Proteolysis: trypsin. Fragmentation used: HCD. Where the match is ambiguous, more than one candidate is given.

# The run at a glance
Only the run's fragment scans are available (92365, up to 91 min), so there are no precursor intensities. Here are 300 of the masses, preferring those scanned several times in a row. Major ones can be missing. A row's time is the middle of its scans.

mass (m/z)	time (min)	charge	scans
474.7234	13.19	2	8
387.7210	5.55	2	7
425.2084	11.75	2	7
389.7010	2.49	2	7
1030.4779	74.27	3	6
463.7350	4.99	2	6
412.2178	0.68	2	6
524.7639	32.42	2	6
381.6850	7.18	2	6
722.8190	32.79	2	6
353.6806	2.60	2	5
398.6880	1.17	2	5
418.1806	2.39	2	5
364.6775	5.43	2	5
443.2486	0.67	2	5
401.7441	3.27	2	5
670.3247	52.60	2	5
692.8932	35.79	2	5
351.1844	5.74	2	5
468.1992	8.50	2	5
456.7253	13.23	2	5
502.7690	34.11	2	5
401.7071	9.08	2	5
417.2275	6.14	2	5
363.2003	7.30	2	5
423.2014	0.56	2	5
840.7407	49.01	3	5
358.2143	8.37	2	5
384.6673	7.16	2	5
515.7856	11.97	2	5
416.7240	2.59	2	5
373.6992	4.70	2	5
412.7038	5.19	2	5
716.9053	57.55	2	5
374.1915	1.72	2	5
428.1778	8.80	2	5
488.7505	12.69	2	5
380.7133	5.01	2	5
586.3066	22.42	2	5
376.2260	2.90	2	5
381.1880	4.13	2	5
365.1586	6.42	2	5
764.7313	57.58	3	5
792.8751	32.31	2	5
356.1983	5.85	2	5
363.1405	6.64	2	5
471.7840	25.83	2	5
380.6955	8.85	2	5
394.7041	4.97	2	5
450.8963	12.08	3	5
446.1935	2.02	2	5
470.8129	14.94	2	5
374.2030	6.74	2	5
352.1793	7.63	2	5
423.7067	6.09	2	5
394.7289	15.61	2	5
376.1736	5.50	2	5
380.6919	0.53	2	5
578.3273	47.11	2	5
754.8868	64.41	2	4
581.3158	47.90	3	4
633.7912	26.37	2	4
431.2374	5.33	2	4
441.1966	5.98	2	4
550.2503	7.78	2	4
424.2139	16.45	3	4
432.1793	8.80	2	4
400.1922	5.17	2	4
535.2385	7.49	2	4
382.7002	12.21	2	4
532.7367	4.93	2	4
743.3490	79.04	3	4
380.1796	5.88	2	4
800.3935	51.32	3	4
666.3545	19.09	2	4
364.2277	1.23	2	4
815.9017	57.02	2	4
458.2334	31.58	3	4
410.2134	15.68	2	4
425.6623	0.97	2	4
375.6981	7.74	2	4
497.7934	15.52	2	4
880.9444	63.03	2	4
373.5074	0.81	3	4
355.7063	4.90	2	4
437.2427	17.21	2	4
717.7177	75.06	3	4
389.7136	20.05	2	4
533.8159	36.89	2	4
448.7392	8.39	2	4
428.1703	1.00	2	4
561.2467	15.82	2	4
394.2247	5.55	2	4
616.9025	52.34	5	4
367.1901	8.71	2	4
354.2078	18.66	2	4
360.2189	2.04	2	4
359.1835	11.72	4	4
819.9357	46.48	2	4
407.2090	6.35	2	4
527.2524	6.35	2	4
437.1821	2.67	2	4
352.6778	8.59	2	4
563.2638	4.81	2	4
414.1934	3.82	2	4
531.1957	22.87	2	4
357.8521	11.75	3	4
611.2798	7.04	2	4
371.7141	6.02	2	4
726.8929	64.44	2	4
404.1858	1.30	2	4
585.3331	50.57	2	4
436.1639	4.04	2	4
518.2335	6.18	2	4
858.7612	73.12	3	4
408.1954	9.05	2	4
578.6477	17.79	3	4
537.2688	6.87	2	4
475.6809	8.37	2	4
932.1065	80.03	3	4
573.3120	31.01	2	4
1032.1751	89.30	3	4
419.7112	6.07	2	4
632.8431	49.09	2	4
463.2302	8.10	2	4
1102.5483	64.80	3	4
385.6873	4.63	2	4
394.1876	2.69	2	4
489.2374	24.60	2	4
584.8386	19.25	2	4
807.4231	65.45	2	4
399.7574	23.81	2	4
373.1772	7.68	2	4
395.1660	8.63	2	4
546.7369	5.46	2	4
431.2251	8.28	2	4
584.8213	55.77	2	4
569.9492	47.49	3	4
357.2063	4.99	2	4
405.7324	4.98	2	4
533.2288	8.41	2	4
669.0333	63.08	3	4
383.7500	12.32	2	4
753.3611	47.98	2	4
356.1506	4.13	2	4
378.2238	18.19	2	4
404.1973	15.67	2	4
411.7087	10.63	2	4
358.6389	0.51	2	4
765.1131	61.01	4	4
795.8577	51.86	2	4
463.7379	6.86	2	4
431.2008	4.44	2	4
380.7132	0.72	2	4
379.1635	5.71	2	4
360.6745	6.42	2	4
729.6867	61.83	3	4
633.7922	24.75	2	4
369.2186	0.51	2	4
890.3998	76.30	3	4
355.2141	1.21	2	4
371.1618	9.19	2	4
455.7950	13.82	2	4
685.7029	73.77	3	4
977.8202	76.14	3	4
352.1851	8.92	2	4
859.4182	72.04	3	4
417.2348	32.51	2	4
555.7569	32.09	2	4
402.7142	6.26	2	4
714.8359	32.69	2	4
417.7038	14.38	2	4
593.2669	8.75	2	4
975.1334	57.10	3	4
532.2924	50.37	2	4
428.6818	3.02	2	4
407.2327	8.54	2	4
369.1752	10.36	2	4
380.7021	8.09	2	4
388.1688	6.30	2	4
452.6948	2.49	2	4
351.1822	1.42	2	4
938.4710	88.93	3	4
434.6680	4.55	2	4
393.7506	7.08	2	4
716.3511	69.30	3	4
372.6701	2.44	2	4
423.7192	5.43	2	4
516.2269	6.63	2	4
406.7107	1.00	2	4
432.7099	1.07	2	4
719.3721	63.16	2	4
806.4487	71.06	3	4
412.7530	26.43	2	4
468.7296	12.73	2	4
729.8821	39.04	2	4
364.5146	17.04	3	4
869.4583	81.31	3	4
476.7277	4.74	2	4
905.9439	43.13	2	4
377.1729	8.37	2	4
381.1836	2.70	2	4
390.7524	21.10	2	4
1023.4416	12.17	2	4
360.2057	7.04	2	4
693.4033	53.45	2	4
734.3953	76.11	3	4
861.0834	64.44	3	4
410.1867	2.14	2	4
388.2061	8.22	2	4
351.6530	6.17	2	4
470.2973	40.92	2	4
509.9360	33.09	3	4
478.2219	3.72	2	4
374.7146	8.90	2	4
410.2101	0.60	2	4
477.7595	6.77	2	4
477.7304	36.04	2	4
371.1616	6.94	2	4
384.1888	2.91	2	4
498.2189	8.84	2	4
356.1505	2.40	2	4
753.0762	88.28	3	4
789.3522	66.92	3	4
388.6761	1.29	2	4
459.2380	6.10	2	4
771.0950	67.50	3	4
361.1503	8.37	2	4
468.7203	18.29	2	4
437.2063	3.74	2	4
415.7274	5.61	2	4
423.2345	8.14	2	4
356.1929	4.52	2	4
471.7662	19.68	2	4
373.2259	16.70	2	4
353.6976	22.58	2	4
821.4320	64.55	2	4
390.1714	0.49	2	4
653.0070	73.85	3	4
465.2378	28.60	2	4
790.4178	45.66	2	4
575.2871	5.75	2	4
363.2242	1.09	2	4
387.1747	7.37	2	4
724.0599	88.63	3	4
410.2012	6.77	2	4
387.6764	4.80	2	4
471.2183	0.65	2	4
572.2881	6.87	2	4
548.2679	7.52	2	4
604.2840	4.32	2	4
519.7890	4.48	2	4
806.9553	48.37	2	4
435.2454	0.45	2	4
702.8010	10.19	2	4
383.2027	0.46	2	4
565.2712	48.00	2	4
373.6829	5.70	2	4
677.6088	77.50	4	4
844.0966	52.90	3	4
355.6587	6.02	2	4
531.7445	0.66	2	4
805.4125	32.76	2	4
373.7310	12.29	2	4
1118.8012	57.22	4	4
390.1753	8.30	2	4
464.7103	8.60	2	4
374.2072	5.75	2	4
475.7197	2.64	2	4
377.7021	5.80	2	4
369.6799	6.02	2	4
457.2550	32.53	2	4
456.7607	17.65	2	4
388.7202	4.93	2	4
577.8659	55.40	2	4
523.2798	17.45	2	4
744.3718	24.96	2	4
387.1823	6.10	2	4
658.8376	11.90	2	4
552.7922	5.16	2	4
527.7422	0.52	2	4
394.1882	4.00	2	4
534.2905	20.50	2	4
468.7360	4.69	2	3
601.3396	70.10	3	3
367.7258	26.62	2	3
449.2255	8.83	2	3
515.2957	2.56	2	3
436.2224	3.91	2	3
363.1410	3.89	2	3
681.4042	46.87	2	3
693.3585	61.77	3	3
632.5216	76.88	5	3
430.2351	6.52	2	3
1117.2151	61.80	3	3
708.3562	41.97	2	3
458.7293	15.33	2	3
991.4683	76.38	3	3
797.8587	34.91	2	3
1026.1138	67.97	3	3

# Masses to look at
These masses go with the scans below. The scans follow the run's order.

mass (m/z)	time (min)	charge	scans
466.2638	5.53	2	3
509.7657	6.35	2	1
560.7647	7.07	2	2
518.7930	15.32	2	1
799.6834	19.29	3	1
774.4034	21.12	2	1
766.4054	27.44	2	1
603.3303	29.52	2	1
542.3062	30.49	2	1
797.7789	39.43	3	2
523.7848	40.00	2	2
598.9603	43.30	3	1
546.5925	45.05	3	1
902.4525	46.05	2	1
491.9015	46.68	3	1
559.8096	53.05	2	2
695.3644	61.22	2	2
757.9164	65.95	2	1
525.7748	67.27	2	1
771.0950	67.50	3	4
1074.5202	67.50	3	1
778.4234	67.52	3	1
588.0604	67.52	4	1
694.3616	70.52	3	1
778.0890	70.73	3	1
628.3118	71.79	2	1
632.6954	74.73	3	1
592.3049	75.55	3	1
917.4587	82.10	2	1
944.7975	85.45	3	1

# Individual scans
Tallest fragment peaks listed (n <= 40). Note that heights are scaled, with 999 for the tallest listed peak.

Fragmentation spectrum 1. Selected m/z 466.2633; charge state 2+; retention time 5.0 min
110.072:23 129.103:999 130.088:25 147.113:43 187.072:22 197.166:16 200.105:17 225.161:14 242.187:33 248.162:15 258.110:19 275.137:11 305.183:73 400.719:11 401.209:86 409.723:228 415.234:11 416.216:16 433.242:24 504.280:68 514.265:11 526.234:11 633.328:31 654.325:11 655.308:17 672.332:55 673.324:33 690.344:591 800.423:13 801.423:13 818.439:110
Assignment: IKGEAQGTK
Estimated confidence: 99%
Close rivals: nothing close
Annotation: 129.103 -> y(1)-18, 130.088 -> y(1)-17, 147.113 -> y(1), 187.072 -> internal GE, 200.105 -> internal AQ, 225.161 -> b(2)-17, 242.187 -> b(2), 248.162 -> y(2), 258.110 -> internal GEA, 305.183 -> y(3), 400.719 -> y(8)-18(2+), 401.209 -> y(8)-17(2+), 409.723 -> y(8)(2+), 415.234 -> y(4)-18, 416.216 -> y(4)-17, 433.242 -> y(4), 504.280 -> y(5), 633.328 -> y(6), 672.332 -> y(7)-18, 673.324 -> y(7)-17, 690.344 -> y(7), 800.423 -> y(8)-18, 801.423 -> y(8)-18 iso1, 818.439 -> y(8)

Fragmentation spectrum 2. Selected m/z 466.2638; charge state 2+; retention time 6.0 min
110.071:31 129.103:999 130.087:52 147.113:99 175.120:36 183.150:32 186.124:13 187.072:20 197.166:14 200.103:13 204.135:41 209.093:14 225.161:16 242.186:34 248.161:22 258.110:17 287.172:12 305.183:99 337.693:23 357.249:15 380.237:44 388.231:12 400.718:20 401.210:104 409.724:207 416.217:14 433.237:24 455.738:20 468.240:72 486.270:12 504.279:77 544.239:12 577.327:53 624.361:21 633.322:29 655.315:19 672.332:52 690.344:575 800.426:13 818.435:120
Same precursor as scan 1. The peaks in common include scan 1's y(2), y(3), y(4), y(5), y(6), y(7), y(8) and y(8)(2+).
Assignment: IKGEAQGTK
Estimated confidence: 99%
Close rivals: nothing close
Annotation: 129.103 -> y(1)-18, 130.087 -> y(1)-17, 147.113 -> y(1), 186.124 -> internal KG, 187.072 -> internal GE, 200.103 -> internal AQ, 225.161 -> b(2)-17, 242.186 -> b(2), 248.161 -> y(2), 258.110 -> internal GEA, 287.172 -> y(3)-18, 305.183 -> y(3), 400.718 -> y(8)-18(2+), 401.210 -> y(8)-17(2+), 409.724 -> y(8)(2+), 416.217 -> y(4)-17, 433.237 -> y(4), 486.270 -> y(5)-18, 504.279 -> y(5), 633.322 -> y(6), 672.332 -> y(7)-18, 690.344 -> y(7), 800.426 -> y(8)-18, 818.435 -> y(8)

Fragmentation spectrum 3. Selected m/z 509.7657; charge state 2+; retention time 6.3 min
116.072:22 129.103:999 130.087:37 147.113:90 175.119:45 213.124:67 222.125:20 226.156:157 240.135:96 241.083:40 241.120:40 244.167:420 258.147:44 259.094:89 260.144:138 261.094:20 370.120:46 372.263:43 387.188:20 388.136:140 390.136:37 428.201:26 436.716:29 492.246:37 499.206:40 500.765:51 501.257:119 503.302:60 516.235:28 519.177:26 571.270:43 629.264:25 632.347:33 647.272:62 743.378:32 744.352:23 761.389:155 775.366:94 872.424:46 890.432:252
Assignment: KEEEMKPK
Estimated confidence: 99%
Close rivals: nothing close
Annotation: 129.103 -> y(1)-18, 130.087 -> y(1)-17, 147.113 -> y(1), 226.156 -> y(2)-18, 240.135 -> b(2)-18, 241.083 -> internal EE-18, 241.120 -> b(2)-17, 244.167 -> y(2), 258.147 -> b(2), 259.094 -> internal EE, 260.144 -> internal MK, 261.094 -> internal EM, 372.263 -> y(3), 387.188 -> b(3), 388.136 -> internal EEE, 390.136 -> internal EEM, 428.201 -> b(7)-17(2+), 436.716 -> b(7)(2+), 499.206 -> b(4)-17, 500.765 -> parent-18(2+), 501.257 -> parent-17(2+), 503.302 -> y(4), 516.235 -> b(4), 519.177 -> internal EEEM, 629.264 -> b(5)-18, 632.347 -> y(5), 647.272 -> b(5), 743.378 -> y(6)-18, 744.352 -> y(6)-17, 761.389 -> y(6), 775.366 -> b(6), 872.424 -> b(7), 890.432 -> y(7)

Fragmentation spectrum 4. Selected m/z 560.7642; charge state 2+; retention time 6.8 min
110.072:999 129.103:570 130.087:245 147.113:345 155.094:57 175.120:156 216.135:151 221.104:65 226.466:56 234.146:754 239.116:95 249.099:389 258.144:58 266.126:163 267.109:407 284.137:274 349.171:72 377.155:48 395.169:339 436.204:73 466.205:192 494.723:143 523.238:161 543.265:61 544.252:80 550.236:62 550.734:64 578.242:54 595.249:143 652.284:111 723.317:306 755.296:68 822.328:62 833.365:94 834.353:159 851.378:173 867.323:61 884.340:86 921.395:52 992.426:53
Assignment: KAVDEGGSSDR
Estimated confidence: 90%
Close rivals: nothing close
Annotation: 175.120 -> y(1), 578.242 -> y(6), 822.328 -> y(8), 921.395 -> y(9), 992.426 -> y(10)

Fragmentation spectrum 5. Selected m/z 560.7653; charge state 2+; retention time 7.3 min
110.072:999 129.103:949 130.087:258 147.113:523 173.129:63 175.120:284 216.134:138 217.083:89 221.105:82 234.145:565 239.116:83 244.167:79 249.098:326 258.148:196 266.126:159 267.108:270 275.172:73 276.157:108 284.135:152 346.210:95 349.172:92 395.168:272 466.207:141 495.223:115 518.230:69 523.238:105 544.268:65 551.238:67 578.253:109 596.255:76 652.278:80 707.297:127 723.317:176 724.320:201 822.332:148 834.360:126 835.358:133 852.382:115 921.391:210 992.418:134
The same precursor as scan 4. Shared peaks include that scan's y(1), y(6), y(8), y(9) and y(10).
Assignment: KAVDEGGSSDR
Estimated confidence: 90%
Close rivals: nothing close
Annotation: 175.120 -> y(1), 578.253 -> y(6), 707.297 -> y(7), 822.332 -> y(8), 921.391 -> y(9), 992.418 -> y(10)

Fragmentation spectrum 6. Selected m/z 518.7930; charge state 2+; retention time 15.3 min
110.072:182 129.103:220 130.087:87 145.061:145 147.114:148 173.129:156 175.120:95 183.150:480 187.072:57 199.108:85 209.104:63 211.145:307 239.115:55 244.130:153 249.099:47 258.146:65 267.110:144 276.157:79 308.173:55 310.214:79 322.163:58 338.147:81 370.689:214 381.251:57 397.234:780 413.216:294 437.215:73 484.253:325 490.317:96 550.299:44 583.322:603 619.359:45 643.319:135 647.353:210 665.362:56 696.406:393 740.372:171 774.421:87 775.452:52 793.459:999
Assignment: SGVPLVAHEK
Estimated confidence: 99%
Close rivals: nothing close
Annotation: 110.072 -> H immonium, 129.103 -> y(1)-18, 130.087 -> y(1)-17, 145.061 -> b(2), 147.114 -> y(1), 183.150 -> internal PL-28, 209.104 -> internal AH, 211.145 -> internal PL, 239.115 -> internal HE-28, 244.130 -> b(3), 249.099 -> internal HE-18, 258.146 -> y(2)-18, 267.110 -> internal HE, 276.157 -> y(2), 308.173 -> internal VAH, 310.214 -> internal VPL, 338.147 -> internal AHE, 381.251 -> internal PLVA, 397.234 -> y(7)(2+), 413.216 -> y(3), 437.215 -> internal VAHE, 484.253 -> y(4), 583.322 -> y(5), 647.353 -> internal PLVAHE, 696.406 -> y(6), 775.452 -> y(7)-18, 793.459 -> y(7)

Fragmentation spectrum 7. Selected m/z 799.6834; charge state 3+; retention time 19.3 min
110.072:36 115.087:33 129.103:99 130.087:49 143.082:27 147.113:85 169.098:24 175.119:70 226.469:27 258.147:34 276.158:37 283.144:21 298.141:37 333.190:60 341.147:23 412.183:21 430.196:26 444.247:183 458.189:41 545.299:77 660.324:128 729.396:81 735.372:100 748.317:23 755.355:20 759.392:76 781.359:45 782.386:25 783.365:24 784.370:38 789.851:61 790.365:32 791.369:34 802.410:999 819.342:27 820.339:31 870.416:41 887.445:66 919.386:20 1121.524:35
Assignment: AAGTESSSGAPSSGESM(+15.99)QVDTPAEK
Estimated confidence: 99%
Close rivals: nothing close
Annotation: 115.087 -> a(2), 129.103 -> y(1)-18, 130.087 -> y(1)-17, 143.082 -> b(2), 147.113 -> y(1), 258.147 -> y(2)-18, 276.158 -> y(2), 283.144 -> b(4)-18, 298.141 -> internal PAE, 412.183 -> b(5)-18, 430.196 -> b(5), 444.247 -> y(4), 458.189 -> internal PSSGE, 545.299 -> y(5), 660.324 -> y(6), 748.317 -> b(9), 759.392 -> y(7), 789.851 -> y(15)(2+), 819.342 -> b(10), 870.416 -> y(8)-17, 887.445 -> y(8), 1121.524 -> y(10)

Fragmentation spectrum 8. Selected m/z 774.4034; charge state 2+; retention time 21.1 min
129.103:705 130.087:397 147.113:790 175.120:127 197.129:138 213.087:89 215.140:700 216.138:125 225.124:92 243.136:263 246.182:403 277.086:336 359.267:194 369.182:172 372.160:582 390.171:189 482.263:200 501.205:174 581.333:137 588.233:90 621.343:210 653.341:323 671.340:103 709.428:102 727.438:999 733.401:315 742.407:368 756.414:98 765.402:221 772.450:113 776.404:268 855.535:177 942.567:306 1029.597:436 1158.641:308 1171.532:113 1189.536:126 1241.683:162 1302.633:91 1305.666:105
Assignment: EIM(+15.99)ESSKPAAELVK
Estimated confidence: 99%
Close rivals: nothing close
Annotation: 129.103 -> y(1)-18, 130.087 -> y(1)-17, 147.113 -> y(1), 215.140 -> a(2), 225.124 -> b(2)-18, 243.136 -> b(2), 246.182 -> y(2), 277.086 -> internal M(+15.99)E, 359.267 -> y(3), 372.160 -> b(3)-18, 390.171 -> b(3), 482.263 -> internal PAAEL, 501.205 -> b(4)-18, 581.333 -> internal PAAELV, 588.233 -> b(5)-18, 621.343 -> y(12)-64(2+), 653.341 -> y(12)(2+), 709.428 -> y(7)-18, 727.438 -> y(7), 742.407 -> parent-64(2+), 765.402 -> parent-18(2+), 855.535 -> y(8), 942.567 -> y(9), 1029.597 -> y(10), 1158.641 -> y(11), 1171.532 -> b(11)-18, 1189.536 -> b(11), 1241.683 -> y(12)-64, 1302.633 -> b(12), 1305.666 -> y(12)

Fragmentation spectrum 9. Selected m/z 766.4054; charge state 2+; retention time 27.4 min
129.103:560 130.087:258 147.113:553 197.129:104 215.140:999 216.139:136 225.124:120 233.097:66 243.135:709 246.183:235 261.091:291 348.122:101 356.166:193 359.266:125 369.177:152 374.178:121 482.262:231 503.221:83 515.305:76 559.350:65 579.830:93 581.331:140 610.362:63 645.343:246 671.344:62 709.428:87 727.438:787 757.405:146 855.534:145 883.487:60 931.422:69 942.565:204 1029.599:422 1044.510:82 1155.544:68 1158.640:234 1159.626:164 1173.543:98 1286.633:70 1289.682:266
Relative to scan 8, the neutral mass is about 16.00 Da lighter. Shared peaks include scan 8's y(1), y(2), y(3), y(7), y(8), y(9), y(10) and y(11). Moved by the same mass, divided by the ion's charge: scan 8's b(3) to 374.178, b(11) to 1173.543, b(12) to 1286.633, y(12) to 1289.682, y(12)(2+) to 645.343.
Assignment: EIMESSKPAAELVK
Estimated confidence: 99%
Close rivals: nothing close
Annotation: 129.103 -> y(1)-18, 130.087 -> y(1)-17, 147.113 -> y(1), 215.140 -> a(2), 225.124 -> b(2)-18, 233.097 -> internal ME-28, 243.135 -> b(2), 246.183 -> y(2), 261.091 -> internal ME, 348.122 -> internal MES, 356.166 -> b(3)-18, 359.266 -> y(3), 369.177 -> internal PAAE, 374.178 -> b(3), 482.262 -> internal PAAEL, 503.221 -> b(4), 515.305 -> y(10)(2+), 559.350 -> y(5), 579.830 -> y(11)(2+), 581.331 -> internal PAAELV, 645.343 -> y(12)(2+), 709.428 -> y(7)-18, 727.438 -> y(7), 757.405 -> parent-18(2+), 855.534 -> y(8), 942.565 -> y(9), 1029.599 -> y(10), 1044.510 -> b(10), 1155.544 -> b(11)-18, 1158.640 -> y(11), 1173.543 -> b(11), 1286.633 -> b(12), 1289.682 -> y(12)

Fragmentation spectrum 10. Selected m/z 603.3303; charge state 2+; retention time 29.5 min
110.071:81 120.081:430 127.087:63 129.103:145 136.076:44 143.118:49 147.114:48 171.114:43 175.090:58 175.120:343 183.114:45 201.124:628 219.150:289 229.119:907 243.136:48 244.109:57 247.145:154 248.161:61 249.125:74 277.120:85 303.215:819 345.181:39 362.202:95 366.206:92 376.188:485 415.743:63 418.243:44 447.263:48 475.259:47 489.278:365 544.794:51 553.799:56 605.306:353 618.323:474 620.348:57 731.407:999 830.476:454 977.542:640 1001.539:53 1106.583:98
Assignment: VEFVLEADKR
Estimated confidence: 99%
Close rivals: nothing close
Annotation: 120.081 -> F immonium, 175.120 -> y(1), 201.124 -> a(2), 219.150 -> internal FV-28, 229.119 -> b(2), 243.136 -> internal LE, 247.145 -> internal FV, 249.125 -> internal EF-28, 277.120 -> internal EF, 303.215 -> y(2), 366.206 -> y(6)(2+), 376.188 -> b(3), 415.743 -> y(7)(2+), 418.243 -> y(3), 447.263 -> a(4), 475.259 -> b(4), 489.278 -> y(4), 544.794 -> y(9)-18(2+), 553.799 -> y(9)(2+), 618.323 -> y(5), 731.407 -> y(6), 830.476 -> y(7), 977.542 -> y(8), 1106.583 -> y(9)

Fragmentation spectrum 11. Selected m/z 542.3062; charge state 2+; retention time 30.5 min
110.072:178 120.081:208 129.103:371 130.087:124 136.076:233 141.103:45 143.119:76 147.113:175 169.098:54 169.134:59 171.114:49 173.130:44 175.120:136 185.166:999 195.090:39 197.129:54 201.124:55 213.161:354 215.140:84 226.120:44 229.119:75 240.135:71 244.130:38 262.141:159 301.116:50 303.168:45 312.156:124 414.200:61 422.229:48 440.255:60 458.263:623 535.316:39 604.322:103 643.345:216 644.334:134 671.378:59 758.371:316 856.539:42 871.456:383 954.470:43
Assignment: LVIDGQPVDK
Estimated confidence: 99%
Close rivals: nothing close
Annotation: 129.103 -> y(1)-18, 130.087 -> y(1)-17, 147.113 -> y(1), 169.134 -> internal PV-28, 185.166 -> a(2), 197.129 -> internal PV, 201.124 -> internal ID-28, 213.161 -> b(2), 226.120 -> internal QP, 229.119 -> internal ID, 244.130 -> y(2)-18, 262.141 -> y(2), 301.116 -> internal DGQ, 312.156 -> internal PVD, 414.200 -> internal IDGQ, 440.255 -> y(4)-18, 458.263 -> y(4), 643.345 -> y(6), 758.371 -> y(7), 871.456 -> y(8)

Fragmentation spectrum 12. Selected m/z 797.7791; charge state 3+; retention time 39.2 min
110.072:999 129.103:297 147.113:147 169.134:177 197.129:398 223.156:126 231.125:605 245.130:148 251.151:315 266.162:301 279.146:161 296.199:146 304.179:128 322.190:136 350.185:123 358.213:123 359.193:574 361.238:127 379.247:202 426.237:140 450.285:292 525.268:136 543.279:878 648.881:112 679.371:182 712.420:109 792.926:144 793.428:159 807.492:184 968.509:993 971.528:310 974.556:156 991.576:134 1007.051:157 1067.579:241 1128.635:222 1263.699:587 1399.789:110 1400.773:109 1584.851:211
Assignment: KHLAPFLPSHPVVPTGGIPSPDK
Estimated confidence: 99%
Close rivals: nothing close
Annotation: 110.072 -> H immonium, 129.103 -> y(1)-18, 147.113 -> y(1), 169.134 -> internal PV-28, 197.129 -> internal PV, 223.156 -> internal HL-28, 245.130 -> internal PF, 251.151 -> internal HL, 266.162 -> b(2), 296.199 -> internal PVV, 322.190 -> internal HLA, 358.213 -> internal PFL, 359.193 -> y(3), 361.238 -> b(3)-18, 379.247 -> b(3), 426.237 -> internal PTGGI, 450.285 -> b(4), 525.268 -> y(5)-18, 543.279 -> y(5), 712.420 -> b(13)(2+), 792.926 -> y(16)(2+), 793.428 -> y(16)(2+) iso1, 807.492 -> b(7), 968.509 -> y(10), 971.528 -> y(19)(2+), 974.556 -> b(9)-17, 991.576 -> b(9), 1007.051 -> y(20)(2+), 1067.579 -> y(11), 1128.635 -> b(10), 1263.699 -> y(13), 1584.851 -> y(16)

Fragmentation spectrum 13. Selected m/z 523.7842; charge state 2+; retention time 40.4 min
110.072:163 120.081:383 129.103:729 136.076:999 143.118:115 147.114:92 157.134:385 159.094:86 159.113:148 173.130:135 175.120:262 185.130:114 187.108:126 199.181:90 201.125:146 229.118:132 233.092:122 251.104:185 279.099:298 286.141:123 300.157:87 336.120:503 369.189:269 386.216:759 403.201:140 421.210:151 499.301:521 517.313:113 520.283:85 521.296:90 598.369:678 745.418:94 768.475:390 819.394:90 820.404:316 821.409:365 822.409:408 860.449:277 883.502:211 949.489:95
Assignment: YDGLVIPGGR
Estimated confidence: 99%
Close rivals: nothing close
Annotation: 136.076 -> Y immonium, 175.120 -> y(1), 251.104 -> a(2), 279.099 -> b(2), 286.141 -> internal DGL, 336.120 -> b(3), 369.189 -> y(4)-17, 386.216 -> y(4), 499.301 -> y(5), 598.369 -> y(6), 768.475 -> y(8), 883.502 -> y(9)

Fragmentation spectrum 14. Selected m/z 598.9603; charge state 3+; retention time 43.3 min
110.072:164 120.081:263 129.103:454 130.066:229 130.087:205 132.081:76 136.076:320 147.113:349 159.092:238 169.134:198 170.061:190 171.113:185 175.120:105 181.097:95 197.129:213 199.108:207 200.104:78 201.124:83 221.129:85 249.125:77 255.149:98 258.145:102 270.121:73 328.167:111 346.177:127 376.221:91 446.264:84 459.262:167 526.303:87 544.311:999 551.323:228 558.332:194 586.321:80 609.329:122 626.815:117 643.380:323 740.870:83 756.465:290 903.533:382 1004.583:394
Assignment: KDVVDEEEEIYGLEK
Estimated confidence: 60%
Close rivals: nothing close
Annotation: 129.103 -> y(1)-18, 130.066 -> y(2)-17(2+), 130.087 -> y(1)-17, 136.076 -> Y immonium, 147.113 -> y(1), 258.145 -> y(2)-18, 446.264 -> y(4), 609.329 -> y(5)

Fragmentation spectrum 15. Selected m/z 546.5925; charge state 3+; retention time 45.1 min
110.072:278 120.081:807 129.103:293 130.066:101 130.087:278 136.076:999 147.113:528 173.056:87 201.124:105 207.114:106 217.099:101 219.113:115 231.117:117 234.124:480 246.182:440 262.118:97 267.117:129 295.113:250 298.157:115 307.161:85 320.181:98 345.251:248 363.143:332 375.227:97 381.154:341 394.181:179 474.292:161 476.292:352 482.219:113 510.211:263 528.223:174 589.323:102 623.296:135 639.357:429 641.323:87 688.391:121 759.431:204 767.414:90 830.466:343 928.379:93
Assignment: ENHFLDDGAYMVVK
Estimated confidence: 99%
Close rivals: nothing close
Annotation: 110.072 -> H immonium, 120.081 -> F immonium, 129.103 -> y(1)-18, 130.087 -> y(1)-17, 136.076 -> Y immonium, 147.113 -> y(1), 173.056 -> internal DG, 231.117 -> internal MV, 246.182 -> y(2), 267.117 -> internal YM-28, 295.113 -> internal YM, 320.181 -> y(5)(2+), 345.251 -> y(3), 363.143 -> b(3)-18, 381.154 -> b(3), 394.181 -> internal YMV, 476.292 -> y(4), 510.211 -> b(4)-18, 528.223 -> b(4), 623.296 -> b(5)-18, 639.357 -> y(5), 767.414 -> y(7), 928.379 -> b(8)

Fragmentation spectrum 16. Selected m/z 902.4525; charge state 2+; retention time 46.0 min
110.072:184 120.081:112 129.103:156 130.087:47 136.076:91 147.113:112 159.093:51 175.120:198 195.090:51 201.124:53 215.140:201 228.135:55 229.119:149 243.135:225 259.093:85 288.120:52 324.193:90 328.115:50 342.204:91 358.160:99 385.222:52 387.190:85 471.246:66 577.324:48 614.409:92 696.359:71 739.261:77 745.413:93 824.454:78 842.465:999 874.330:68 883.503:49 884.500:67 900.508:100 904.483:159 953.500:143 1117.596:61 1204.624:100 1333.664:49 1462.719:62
Assignment: EIVEESFQPPASETIK
Estimated confidence: 99%
Close rivals: nothing close
Annotation: 120.081 -> F immonium, 129.103 -> y(1)-18, 130.087 -> y(1)-17, 147.113 -> y(1), 201.124 -> internal VE-28, 215.140 -> a(2), 229.119 -> internal VE, 243.135 -> b(2), 259.093 -> internal EE, 288.120 -> internal ASE, 324.193 -> b(3)-18, 342.204 -> b(3), 358.160 -> internal VEE, 471.246 -> b(4), 577.324 -> y(5), 745.413 -> y(7), 824.454 -> y(8)-18, 842.465 -> y(8), 953.500 -> y(9)-17, 1117.596 -> y(10), 1204.624 -> y(11), 1333.664 -> y(12), 1462.719 -> y(13)

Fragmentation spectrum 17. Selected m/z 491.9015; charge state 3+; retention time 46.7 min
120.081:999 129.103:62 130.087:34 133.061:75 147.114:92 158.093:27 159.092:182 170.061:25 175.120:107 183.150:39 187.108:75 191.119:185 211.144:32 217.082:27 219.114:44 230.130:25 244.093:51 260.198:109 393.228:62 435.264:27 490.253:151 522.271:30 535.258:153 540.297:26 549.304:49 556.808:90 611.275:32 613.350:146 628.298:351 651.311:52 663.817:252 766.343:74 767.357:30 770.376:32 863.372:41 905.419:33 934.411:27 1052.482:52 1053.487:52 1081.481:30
Assignment: FAWFRDEEFAR
Estimated confidence: 99%
Close rivals: nothing close
Annotation: 120.081 -> F immonium, 158.093 -> y(1)-17, 159.092 -> W immonium, 175.120 -> y(1), 191.119 -> a(2), 219.114 -> b(2), 393.228 -> y(3), 522.271 -> y(4), 535.258 -> y(8)(2+), 628.298 -> y(9)(2+), 651.311 -> y(5), 663.817 -> y(10)(2+), 766.343 -> y(6), 905.419 -> y(7)-17, 934.411 -> b(7)-18, 1052.482 -> y(8)-17, 1053.487 -> a(8), 1081.481 -> b(8)

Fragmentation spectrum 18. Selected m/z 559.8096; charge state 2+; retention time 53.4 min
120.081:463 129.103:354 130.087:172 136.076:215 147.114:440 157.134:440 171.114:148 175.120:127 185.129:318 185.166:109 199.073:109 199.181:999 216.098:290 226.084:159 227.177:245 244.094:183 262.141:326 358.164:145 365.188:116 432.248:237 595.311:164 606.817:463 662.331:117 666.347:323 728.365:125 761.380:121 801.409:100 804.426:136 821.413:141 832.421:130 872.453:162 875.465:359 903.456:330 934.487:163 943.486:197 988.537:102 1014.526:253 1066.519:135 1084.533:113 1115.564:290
Assignment: IALDELVMSK
Estimated confidence: 90%
Close rivals: nothing close
Annotation: 129.103 -> y(1)-18, 130.087 -> y(1)-17, 147.114 -> y(1), 157.134 -> a(2), 185.129 -> b(2), 365.188 -> y(3), 821.413 -> y(7), 934.487 -> y(8)

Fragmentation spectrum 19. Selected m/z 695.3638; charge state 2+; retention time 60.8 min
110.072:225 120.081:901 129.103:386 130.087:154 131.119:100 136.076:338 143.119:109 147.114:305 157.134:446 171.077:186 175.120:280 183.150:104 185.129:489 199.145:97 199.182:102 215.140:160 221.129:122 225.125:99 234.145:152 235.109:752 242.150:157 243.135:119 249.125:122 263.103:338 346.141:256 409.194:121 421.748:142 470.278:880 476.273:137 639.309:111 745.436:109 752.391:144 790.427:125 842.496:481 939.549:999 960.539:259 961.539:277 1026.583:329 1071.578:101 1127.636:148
Assignment: DFTSPPNMIVIR
Estimated confidence: 99%
Close rivals: nothing close
Annotation: 120.081 -> F immonium, 175.120 -> y(1), 221.129 -> internal FT-28, 235.109 -> a(2), 249.125 -> internal FT, 263.103 -> b(2), 346.141 -> b(3)-18, 421.748 -> y(7)(2+), 470.278 -> y(8)(2+), 745.436 -> y(6), 842.496 -> y(7), 939.549 -> y(8), 1026.583 -> y(9), 1127.636 -> y(10)

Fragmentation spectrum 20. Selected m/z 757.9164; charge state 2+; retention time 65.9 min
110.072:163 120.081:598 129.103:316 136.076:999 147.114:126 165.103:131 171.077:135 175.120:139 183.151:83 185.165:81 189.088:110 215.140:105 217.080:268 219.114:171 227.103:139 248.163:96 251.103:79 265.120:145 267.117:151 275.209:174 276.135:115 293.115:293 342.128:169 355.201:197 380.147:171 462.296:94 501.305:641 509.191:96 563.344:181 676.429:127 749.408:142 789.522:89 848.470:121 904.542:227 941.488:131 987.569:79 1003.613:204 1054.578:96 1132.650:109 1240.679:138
Assignment: LVPDEIVTAMVTAR
Estimated confidence: 60%
Close rivals: nothing close
Annotation: 175.120 -> y(1), 185.165 -> a(2), 749.408 -> y(7), 848.470 -> y(8)
Apparently also in the isolation window: TDYEVDLITTLTK, 2+, precursor 756.39. Ions: 147.114 -> y(1), 217.080 -> b(2), 380.147 -> b(3), 509.191 -> b(4), 563.344 -> y(5), 1132.650 -> y(10)

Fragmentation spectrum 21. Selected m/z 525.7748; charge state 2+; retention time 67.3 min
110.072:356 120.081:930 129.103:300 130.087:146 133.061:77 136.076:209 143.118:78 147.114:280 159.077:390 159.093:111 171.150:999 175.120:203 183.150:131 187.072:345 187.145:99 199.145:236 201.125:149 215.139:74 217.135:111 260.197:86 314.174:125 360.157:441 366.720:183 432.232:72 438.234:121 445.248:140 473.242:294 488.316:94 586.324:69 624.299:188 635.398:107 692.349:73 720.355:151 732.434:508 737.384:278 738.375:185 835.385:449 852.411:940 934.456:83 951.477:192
Assignment: DAMPFDLLK as its M+1 isotope
Estimated confidence: 90%
Close rivals: nothing close
Annotation: 120.081 -> F immonium, 129.103 -> y(1)-18, 130.087 -> y(1)-17, 147.114 -> y(1), 159.077 -> a(2), 187.072 -> b(2), 260.197 -> y(2), 360.157 -> internal PFD, 366.720 -> y(6)(2+), 473.242 -> internal PFDL, 488.316 -> y(4), 586.324 -> internal PFDLL, 732.434 -> y(6)

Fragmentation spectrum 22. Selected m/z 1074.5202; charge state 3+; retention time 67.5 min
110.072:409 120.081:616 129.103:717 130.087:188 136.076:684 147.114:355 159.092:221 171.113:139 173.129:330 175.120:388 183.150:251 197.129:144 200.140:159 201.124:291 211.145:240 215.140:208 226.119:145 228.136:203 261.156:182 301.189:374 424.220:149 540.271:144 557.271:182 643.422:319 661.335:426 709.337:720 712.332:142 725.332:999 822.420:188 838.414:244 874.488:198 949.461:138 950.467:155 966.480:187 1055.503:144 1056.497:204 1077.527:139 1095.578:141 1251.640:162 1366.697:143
Assignment: TVNNQMVNATLMNIADNPTNVQLP(+15.99)GMYNK
Estimated confidence: 45%
Close rivals: TVNNQMVNATLMNIADNPTNVQLPGM(+15.99)YNK (40%)
Annotation under the best match: 129.103 -> y(1)-18, 130.087 -> y(1)-17, 136.076 -> Y immonium, 147.114 -> y(1), 173.129 -> a(2), 201.124 -> b(2), 261.156 -> y(2), 424.220 -> y(3), 557.271 -> b(5), 725.332 -> y(6), 838.414 -> y(7), 966.480 -> y(8), 1055.503 -> b(10)-18

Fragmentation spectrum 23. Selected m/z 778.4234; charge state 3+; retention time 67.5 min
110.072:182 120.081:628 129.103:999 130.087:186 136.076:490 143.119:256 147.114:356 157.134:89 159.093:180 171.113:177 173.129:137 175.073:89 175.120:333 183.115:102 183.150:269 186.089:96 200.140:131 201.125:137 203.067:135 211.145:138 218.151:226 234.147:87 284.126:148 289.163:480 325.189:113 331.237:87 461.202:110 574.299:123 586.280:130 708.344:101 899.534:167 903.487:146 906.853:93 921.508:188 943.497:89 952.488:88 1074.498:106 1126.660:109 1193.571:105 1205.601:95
Assignment: KLEELGNVLTSLDPGDSIVIAK + a sodium ion in place of a proton (+21.982 Da) (site open)
Estimated confidence: 40%
Close rivals: nothing close
Annotation: 129.103 -> y(1)-18, 130.087 -> y(1)-17, 147.114 -> y(1), 200.140 -> y(2)-18, 201.125 -> y(2)-17, 218.151 -> y(2), 331.237 -> y(3), 899.534 -> y(9), 943.497 -> b(18)-18(2+), 952.488 -> b(18)(2+)

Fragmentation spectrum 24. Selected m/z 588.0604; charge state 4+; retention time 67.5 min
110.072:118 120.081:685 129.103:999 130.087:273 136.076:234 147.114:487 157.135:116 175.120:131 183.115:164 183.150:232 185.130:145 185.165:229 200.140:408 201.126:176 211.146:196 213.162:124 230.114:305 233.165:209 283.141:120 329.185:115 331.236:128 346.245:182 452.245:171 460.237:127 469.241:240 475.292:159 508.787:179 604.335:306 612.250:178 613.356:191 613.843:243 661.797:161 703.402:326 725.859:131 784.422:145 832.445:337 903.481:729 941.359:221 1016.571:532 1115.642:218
Assignment: KLEELGNVLTSLDPGDSIVIAK + a calcium ion in place of two protons (+37.947 Da) (site open)
Estimated confidence: 40%
Close rivals: nothing close
Annotation: 129.103 -> y(1)-18, 130.087 -> y(1)-17, 147.114 -> y(1), 200.140 -> y(2)-18, 201.126 -> y(2)-17, 331.236 -> y(3), 613.356 -> b(5), 725.859 -> b(13)(2+), 784.422 -> b(7)

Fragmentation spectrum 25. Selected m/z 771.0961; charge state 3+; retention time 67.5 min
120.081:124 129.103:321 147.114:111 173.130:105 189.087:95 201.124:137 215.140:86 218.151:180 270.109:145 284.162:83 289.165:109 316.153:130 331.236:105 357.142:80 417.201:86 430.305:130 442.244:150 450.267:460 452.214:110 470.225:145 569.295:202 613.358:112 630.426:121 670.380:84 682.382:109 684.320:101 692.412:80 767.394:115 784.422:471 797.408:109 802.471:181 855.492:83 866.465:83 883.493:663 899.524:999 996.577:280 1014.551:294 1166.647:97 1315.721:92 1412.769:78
Assignment: KLEELGNVLTSLDPGDSIVIAK
Estimated confidence: 99%
Close rivals: nothing close
Annotation: 129.103 -> y(1)-18, 147.114 -> y(1), 189.087 -> internal TS, 201.124 -> y(2)-17, 215.140 -> internal LT, 218.151 -> y(2), 270.109 -> internal DPG, 316.153 -> internal SLD, 331.236 -> y(3), 357.142 -> internal PGDS, 417.201 -> internal TSLD, 430.305 -> y(4), 450.267 -> y(9)(2+), 470.225 -> internal PGDSI, 569.295 -> internal PGDSIV, 613.358 -> b(5), 630.426 -> y(6), 670.380 -> b(6), 767.394 -> b(7)-17, 784.422 -> b(7), 802.471 -> y(8), 855.492 -> a(8), 866.465 -> b(8)-17, 883.493 -> b(8), 899.524 -> y(9), 996.577 -> b(9), 1014.551 -> y(10), 1166.647 -> b(11)-18, 1315.721 -> y(13), 1412.769 -> b(13)

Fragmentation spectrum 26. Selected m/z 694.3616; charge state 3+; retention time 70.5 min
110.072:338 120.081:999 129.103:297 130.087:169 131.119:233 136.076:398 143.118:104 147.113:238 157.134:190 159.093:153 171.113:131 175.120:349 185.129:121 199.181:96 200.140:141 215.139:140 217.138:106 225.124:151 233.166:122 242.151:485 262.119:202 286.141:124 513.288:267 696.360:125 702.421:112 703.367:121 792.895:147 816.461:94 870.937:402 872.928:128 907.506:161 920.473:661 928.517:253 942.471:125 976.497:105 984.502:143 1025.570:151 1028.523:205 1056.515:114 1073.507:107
Assignment: unidentified

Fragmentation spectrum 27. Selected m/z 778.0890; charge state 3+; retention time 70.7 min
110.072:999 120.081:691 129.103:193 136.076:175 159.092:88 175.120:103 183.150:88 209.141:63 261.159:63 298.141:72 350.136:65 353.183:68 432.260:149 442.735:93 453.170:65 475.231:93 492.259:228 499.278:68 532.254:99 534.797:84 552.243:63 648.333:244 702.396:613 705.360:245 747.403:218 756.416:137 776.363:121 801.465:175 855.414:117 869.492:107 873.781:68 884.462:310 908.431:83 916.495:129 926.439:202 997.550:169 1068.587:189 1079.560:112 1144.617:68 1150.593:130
Assignment: KWVGGEVIQAIAYDVPIPGYR as its M+1 isotope
Estimated confidence: 85%
Close rivals: KWVGGEVLQALAYDVPIPGYR as its M+1 isotope (15%)
Annotation under the best match: 136.076 -> Y immonium, 159.092 -> W immonium, 175.120 -> y(1), 350.136 -> internal AYD, 475.231 -> y(4)-17, 492.259 -> y(4), 499.278 -> b(9)(2+), 534.797 -> b(10)(2+), 702.396 -> y(6), 801.465 -> y(7), 869.492 -> b(8), 916.495 -> y(8), 997.550 -> b(9), 1068.587 -> b(10), 1079.560 -> y(9), 1150.593 -> y(10)

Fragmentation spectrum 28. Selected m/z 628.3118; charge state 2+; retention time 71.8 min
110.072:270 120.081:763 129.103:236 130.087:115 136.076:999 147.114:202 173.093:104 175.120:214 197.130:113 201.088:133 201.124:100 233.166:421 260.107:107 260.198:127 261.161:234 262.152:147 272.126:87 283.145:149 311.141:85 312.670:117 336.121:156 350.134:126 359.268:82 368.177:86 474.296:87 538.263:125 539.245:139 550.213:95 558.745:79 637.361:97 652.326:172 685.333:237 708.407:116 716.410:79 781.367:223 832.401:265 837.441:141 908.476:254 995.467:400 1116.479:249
Assignment: LFYFFFESR
Estimated confidence: 99%
Close rivals: nothing close
Annotation: 120.081 -> F immonium, 136.076 -> Y immonium, 175.120 -> y(1), 233.166 -> a(2), 261.161 -> b(2), 262.152 -> y(2), 283.145 -> internal FY-28, 311.141 -> internal FY, 538.263 -> y(4), 685.333 -> y(5), 832.401 -> y(6), 995.467 -> y(7)

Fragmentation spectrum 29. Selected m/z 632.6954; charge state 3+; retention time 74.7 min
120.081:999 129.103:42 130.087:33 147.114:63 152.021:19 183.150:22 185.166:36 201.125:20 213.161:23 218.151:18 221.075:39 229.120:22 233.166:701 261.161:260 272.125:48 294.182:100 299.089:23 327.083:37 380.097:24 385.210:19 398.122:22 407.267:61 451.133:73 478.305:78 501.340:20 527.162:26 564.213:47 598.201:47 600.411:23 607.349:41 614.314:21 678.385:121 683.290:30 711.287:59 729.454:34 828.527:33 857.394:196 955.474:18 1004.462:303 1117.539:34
Assignment: LVEEIAGNELVEVLQIK
Estimated confidence: 90%
Close rivals: nothing close
Annotation: 129.103 -> y(1)-18, 130.087 -> y(1)-17, 147.114 -> y(1), 185.166 -> a(2), 213.161 -> b(2), 501.340 -> y(4), 600.411 -> y(5), 729.454 -> y(6), 828.527 -> y(7), 955.474 -> b(9)

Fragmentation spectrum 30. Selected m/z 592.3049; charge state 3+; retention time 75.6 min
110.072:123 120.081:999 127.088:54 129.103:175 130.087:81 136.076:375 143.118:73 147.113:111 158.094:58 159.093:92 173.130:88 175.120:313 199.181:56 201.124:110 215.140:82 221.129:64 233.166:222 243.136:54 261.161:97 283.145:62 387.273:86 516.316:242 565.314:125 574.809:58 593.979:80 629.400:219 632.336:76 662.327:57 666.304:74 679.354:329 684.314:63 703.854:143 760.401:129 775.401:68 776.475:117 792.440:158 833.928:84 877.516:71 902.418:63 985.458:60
Assignment: YFEELTSLLNYQVR
Estimated confidence: 90%
Close rivals: nothing close
Annotation: 120.081 -> F immonium, 136.076 -> Y immonium, 158.094 -> y(1)-17, 173.130 -> internal SL-28, 175.120 -> y(1), 201.124 -> internal SL, 215.140 -> internal LT, 243.136 -> internal EL, 283.145 -> a(2), 565.314 -> y(4), 662.327 -> y(5)-17, 679.354 -> y(5), 775.401 -> y(6)-17, 792.440 -> y(6)

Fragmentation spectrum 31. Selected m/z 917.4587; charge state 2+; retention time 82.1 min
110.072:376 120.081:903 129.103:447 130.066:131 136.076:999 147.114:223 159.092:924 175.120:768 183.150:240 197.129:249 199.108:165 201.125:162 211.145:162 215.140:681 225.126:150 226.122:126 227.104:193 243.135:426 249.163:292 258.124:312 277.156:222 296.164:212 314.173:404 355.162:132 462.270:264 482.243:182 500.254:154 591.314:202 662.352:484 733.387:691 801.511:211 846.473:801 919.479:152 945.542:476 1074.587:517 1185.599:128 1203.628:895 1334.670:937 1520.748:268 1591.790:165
Assignment: EIAWMEEVLAAESSLR
Estimated confidence: 85%
Close rivals: EIAWMEEVIAAESSLR (15%)
Annotation under the best match: 159.092 -> W immonium, 175.120 -> y(1), 201.125 -> internal SL, 215.140 -> a(2), 225.126 -> b(2)-18, 243.135 -> b(2), 258.124 -> internal AW, 296.164 -> b(3)-18, 314.173 -> b(3), 462.270 -> y(4), 482.243 -> b(4)-18, 500.254 -> b(4), 591.314 -> y(5), 662.352 -> y(6), 733.387 -> y(7), 846.473 -> y(8), 945.542 -> y(9), 1074.587 -> y(10), 1203.628 -> y(11), 1334.670 -> y(12), 1520.748 -> y(13), 1591.790 -> y(14)

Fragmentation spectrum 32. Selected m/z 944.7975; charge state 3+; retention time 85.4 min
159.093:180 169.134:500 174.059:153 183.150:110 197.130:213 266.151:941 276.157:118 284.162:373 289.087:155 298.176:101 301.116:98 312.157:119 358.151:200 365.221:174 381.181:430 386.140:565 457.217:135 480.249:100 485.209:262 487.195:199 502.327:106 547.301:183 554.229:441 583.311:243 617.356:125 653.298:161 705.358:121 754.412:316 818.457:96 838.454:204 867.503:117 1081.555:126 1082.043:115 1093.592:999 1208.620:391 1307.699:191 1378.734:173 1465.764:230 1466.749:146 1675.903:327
Assignment: (+42.01)-MDPVSVWGNEPLSAVDPEIHDLIEK
Estimated confidence: 99%
Close rivals: nothing close
Annotation: 159.093 -> W immonium, 169.134 -> internal PV-28, 174.059 -> b(1), 197.130 -> internal PV, 266.151 -> internal PVS-18, 276.157 -> y(2), 284.162 -> internal PVS, 289.087 -> b(2), 298.176 -> internal PLS, 301.116 -> internal GNE, 312.157 -> internal DPV, 358.151 -> a(3), 386.140 -> b(3), 457.217 -> a(4), 485.209 -> b(4), 487.195 -> internal WGNE, 502.327 -> y(4), 547.301 -> y(9)(2+), 554.229 -> b(5)-18, 583.311 -> internal PLSAVD, 617.356 -> y(5), 653.298 -> b(6)-18, 705.358 -> internal PEIHDL, 754.412 -> y(6), 838.454 -> y(15)(2+), 867.503 -> y(7), 1081.555 -> y(19)(2+), 1093.592 -> y(9), 1208.620 -> y(10), 1307.699 -> y(11), 1378.734 -> y(12), 1465.764 -> y(13), 1675.903 -> y(15)

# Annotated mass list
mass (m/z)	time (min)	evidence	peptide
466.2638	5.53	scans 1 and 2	IKGEAQGTK
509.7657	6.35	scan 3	KEEEMKPK
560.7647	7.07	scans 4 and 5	KAVDEGGSSDR
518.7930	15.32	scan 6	SGVPLVAHEK
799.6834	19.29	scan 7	AAGTESSSGAPSSGESM(+15.99)QVDTPAEK
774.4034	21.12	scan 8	EIM(+15.99)ESSKPAAELVK
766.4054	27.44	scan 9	EIMESSKPAAELVK
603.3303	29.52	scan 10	VEFVLEADKR
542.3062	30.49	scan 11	LVIDGQPVDK
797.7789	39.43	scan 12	KHLAPFLPSHPVVPTGGIPSPDK
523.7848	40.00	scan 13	YDGLVIPGGR
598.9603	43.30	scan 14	KDVVDEEEEIYGLEK (uncertain)
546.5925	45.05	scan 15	ENHFLDDGAYMVVK
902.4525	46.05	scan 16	EIVEESFQPPASETIK
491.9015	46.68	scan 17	FAWFRDEEFAR
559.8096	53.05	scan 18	IALDELVMSK
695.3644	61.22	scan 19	DFTSPPNMIVIR
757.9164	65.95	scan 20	LVPDEIVTAMVTAR (uncertain)
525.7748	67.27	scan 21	DAMPFDLLK as its M+1 isotope
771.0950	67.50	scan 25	KLEELGNVLTSLDPGDSIVIAK
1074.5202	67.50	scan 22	TVNNQMVNATLMNIADNPTNVQLP(+15.99)GMYNK (site uncertain)
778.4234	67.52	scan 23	KLEELGNVLTSLDPGDSIVIAK plus a sodium ion in place of a proton (+21.982 Da), site not determined (only a guess)
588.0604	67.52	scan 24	KLEELGNVLTSLDPGDSIVIAK plus a calcium ion in place of two protons (+37.947 Da), site not determined (only a guess)
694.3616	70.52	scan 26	unknown
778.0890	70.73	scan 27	KWVGGEVIQAIAYDVPIPGYR as its M+1 isotope
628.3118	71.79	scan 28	LFYFFFESR
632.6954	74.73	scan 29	LVEEIAGNELVEVLQIK
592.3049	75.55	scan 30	YFEELTSLLNYQVR
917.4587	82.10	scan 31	EIAWMEEVLAAESSLR
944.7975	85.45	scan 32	(+42.01)-MDPVSVWGNEPLSAVDPEIHDLIEK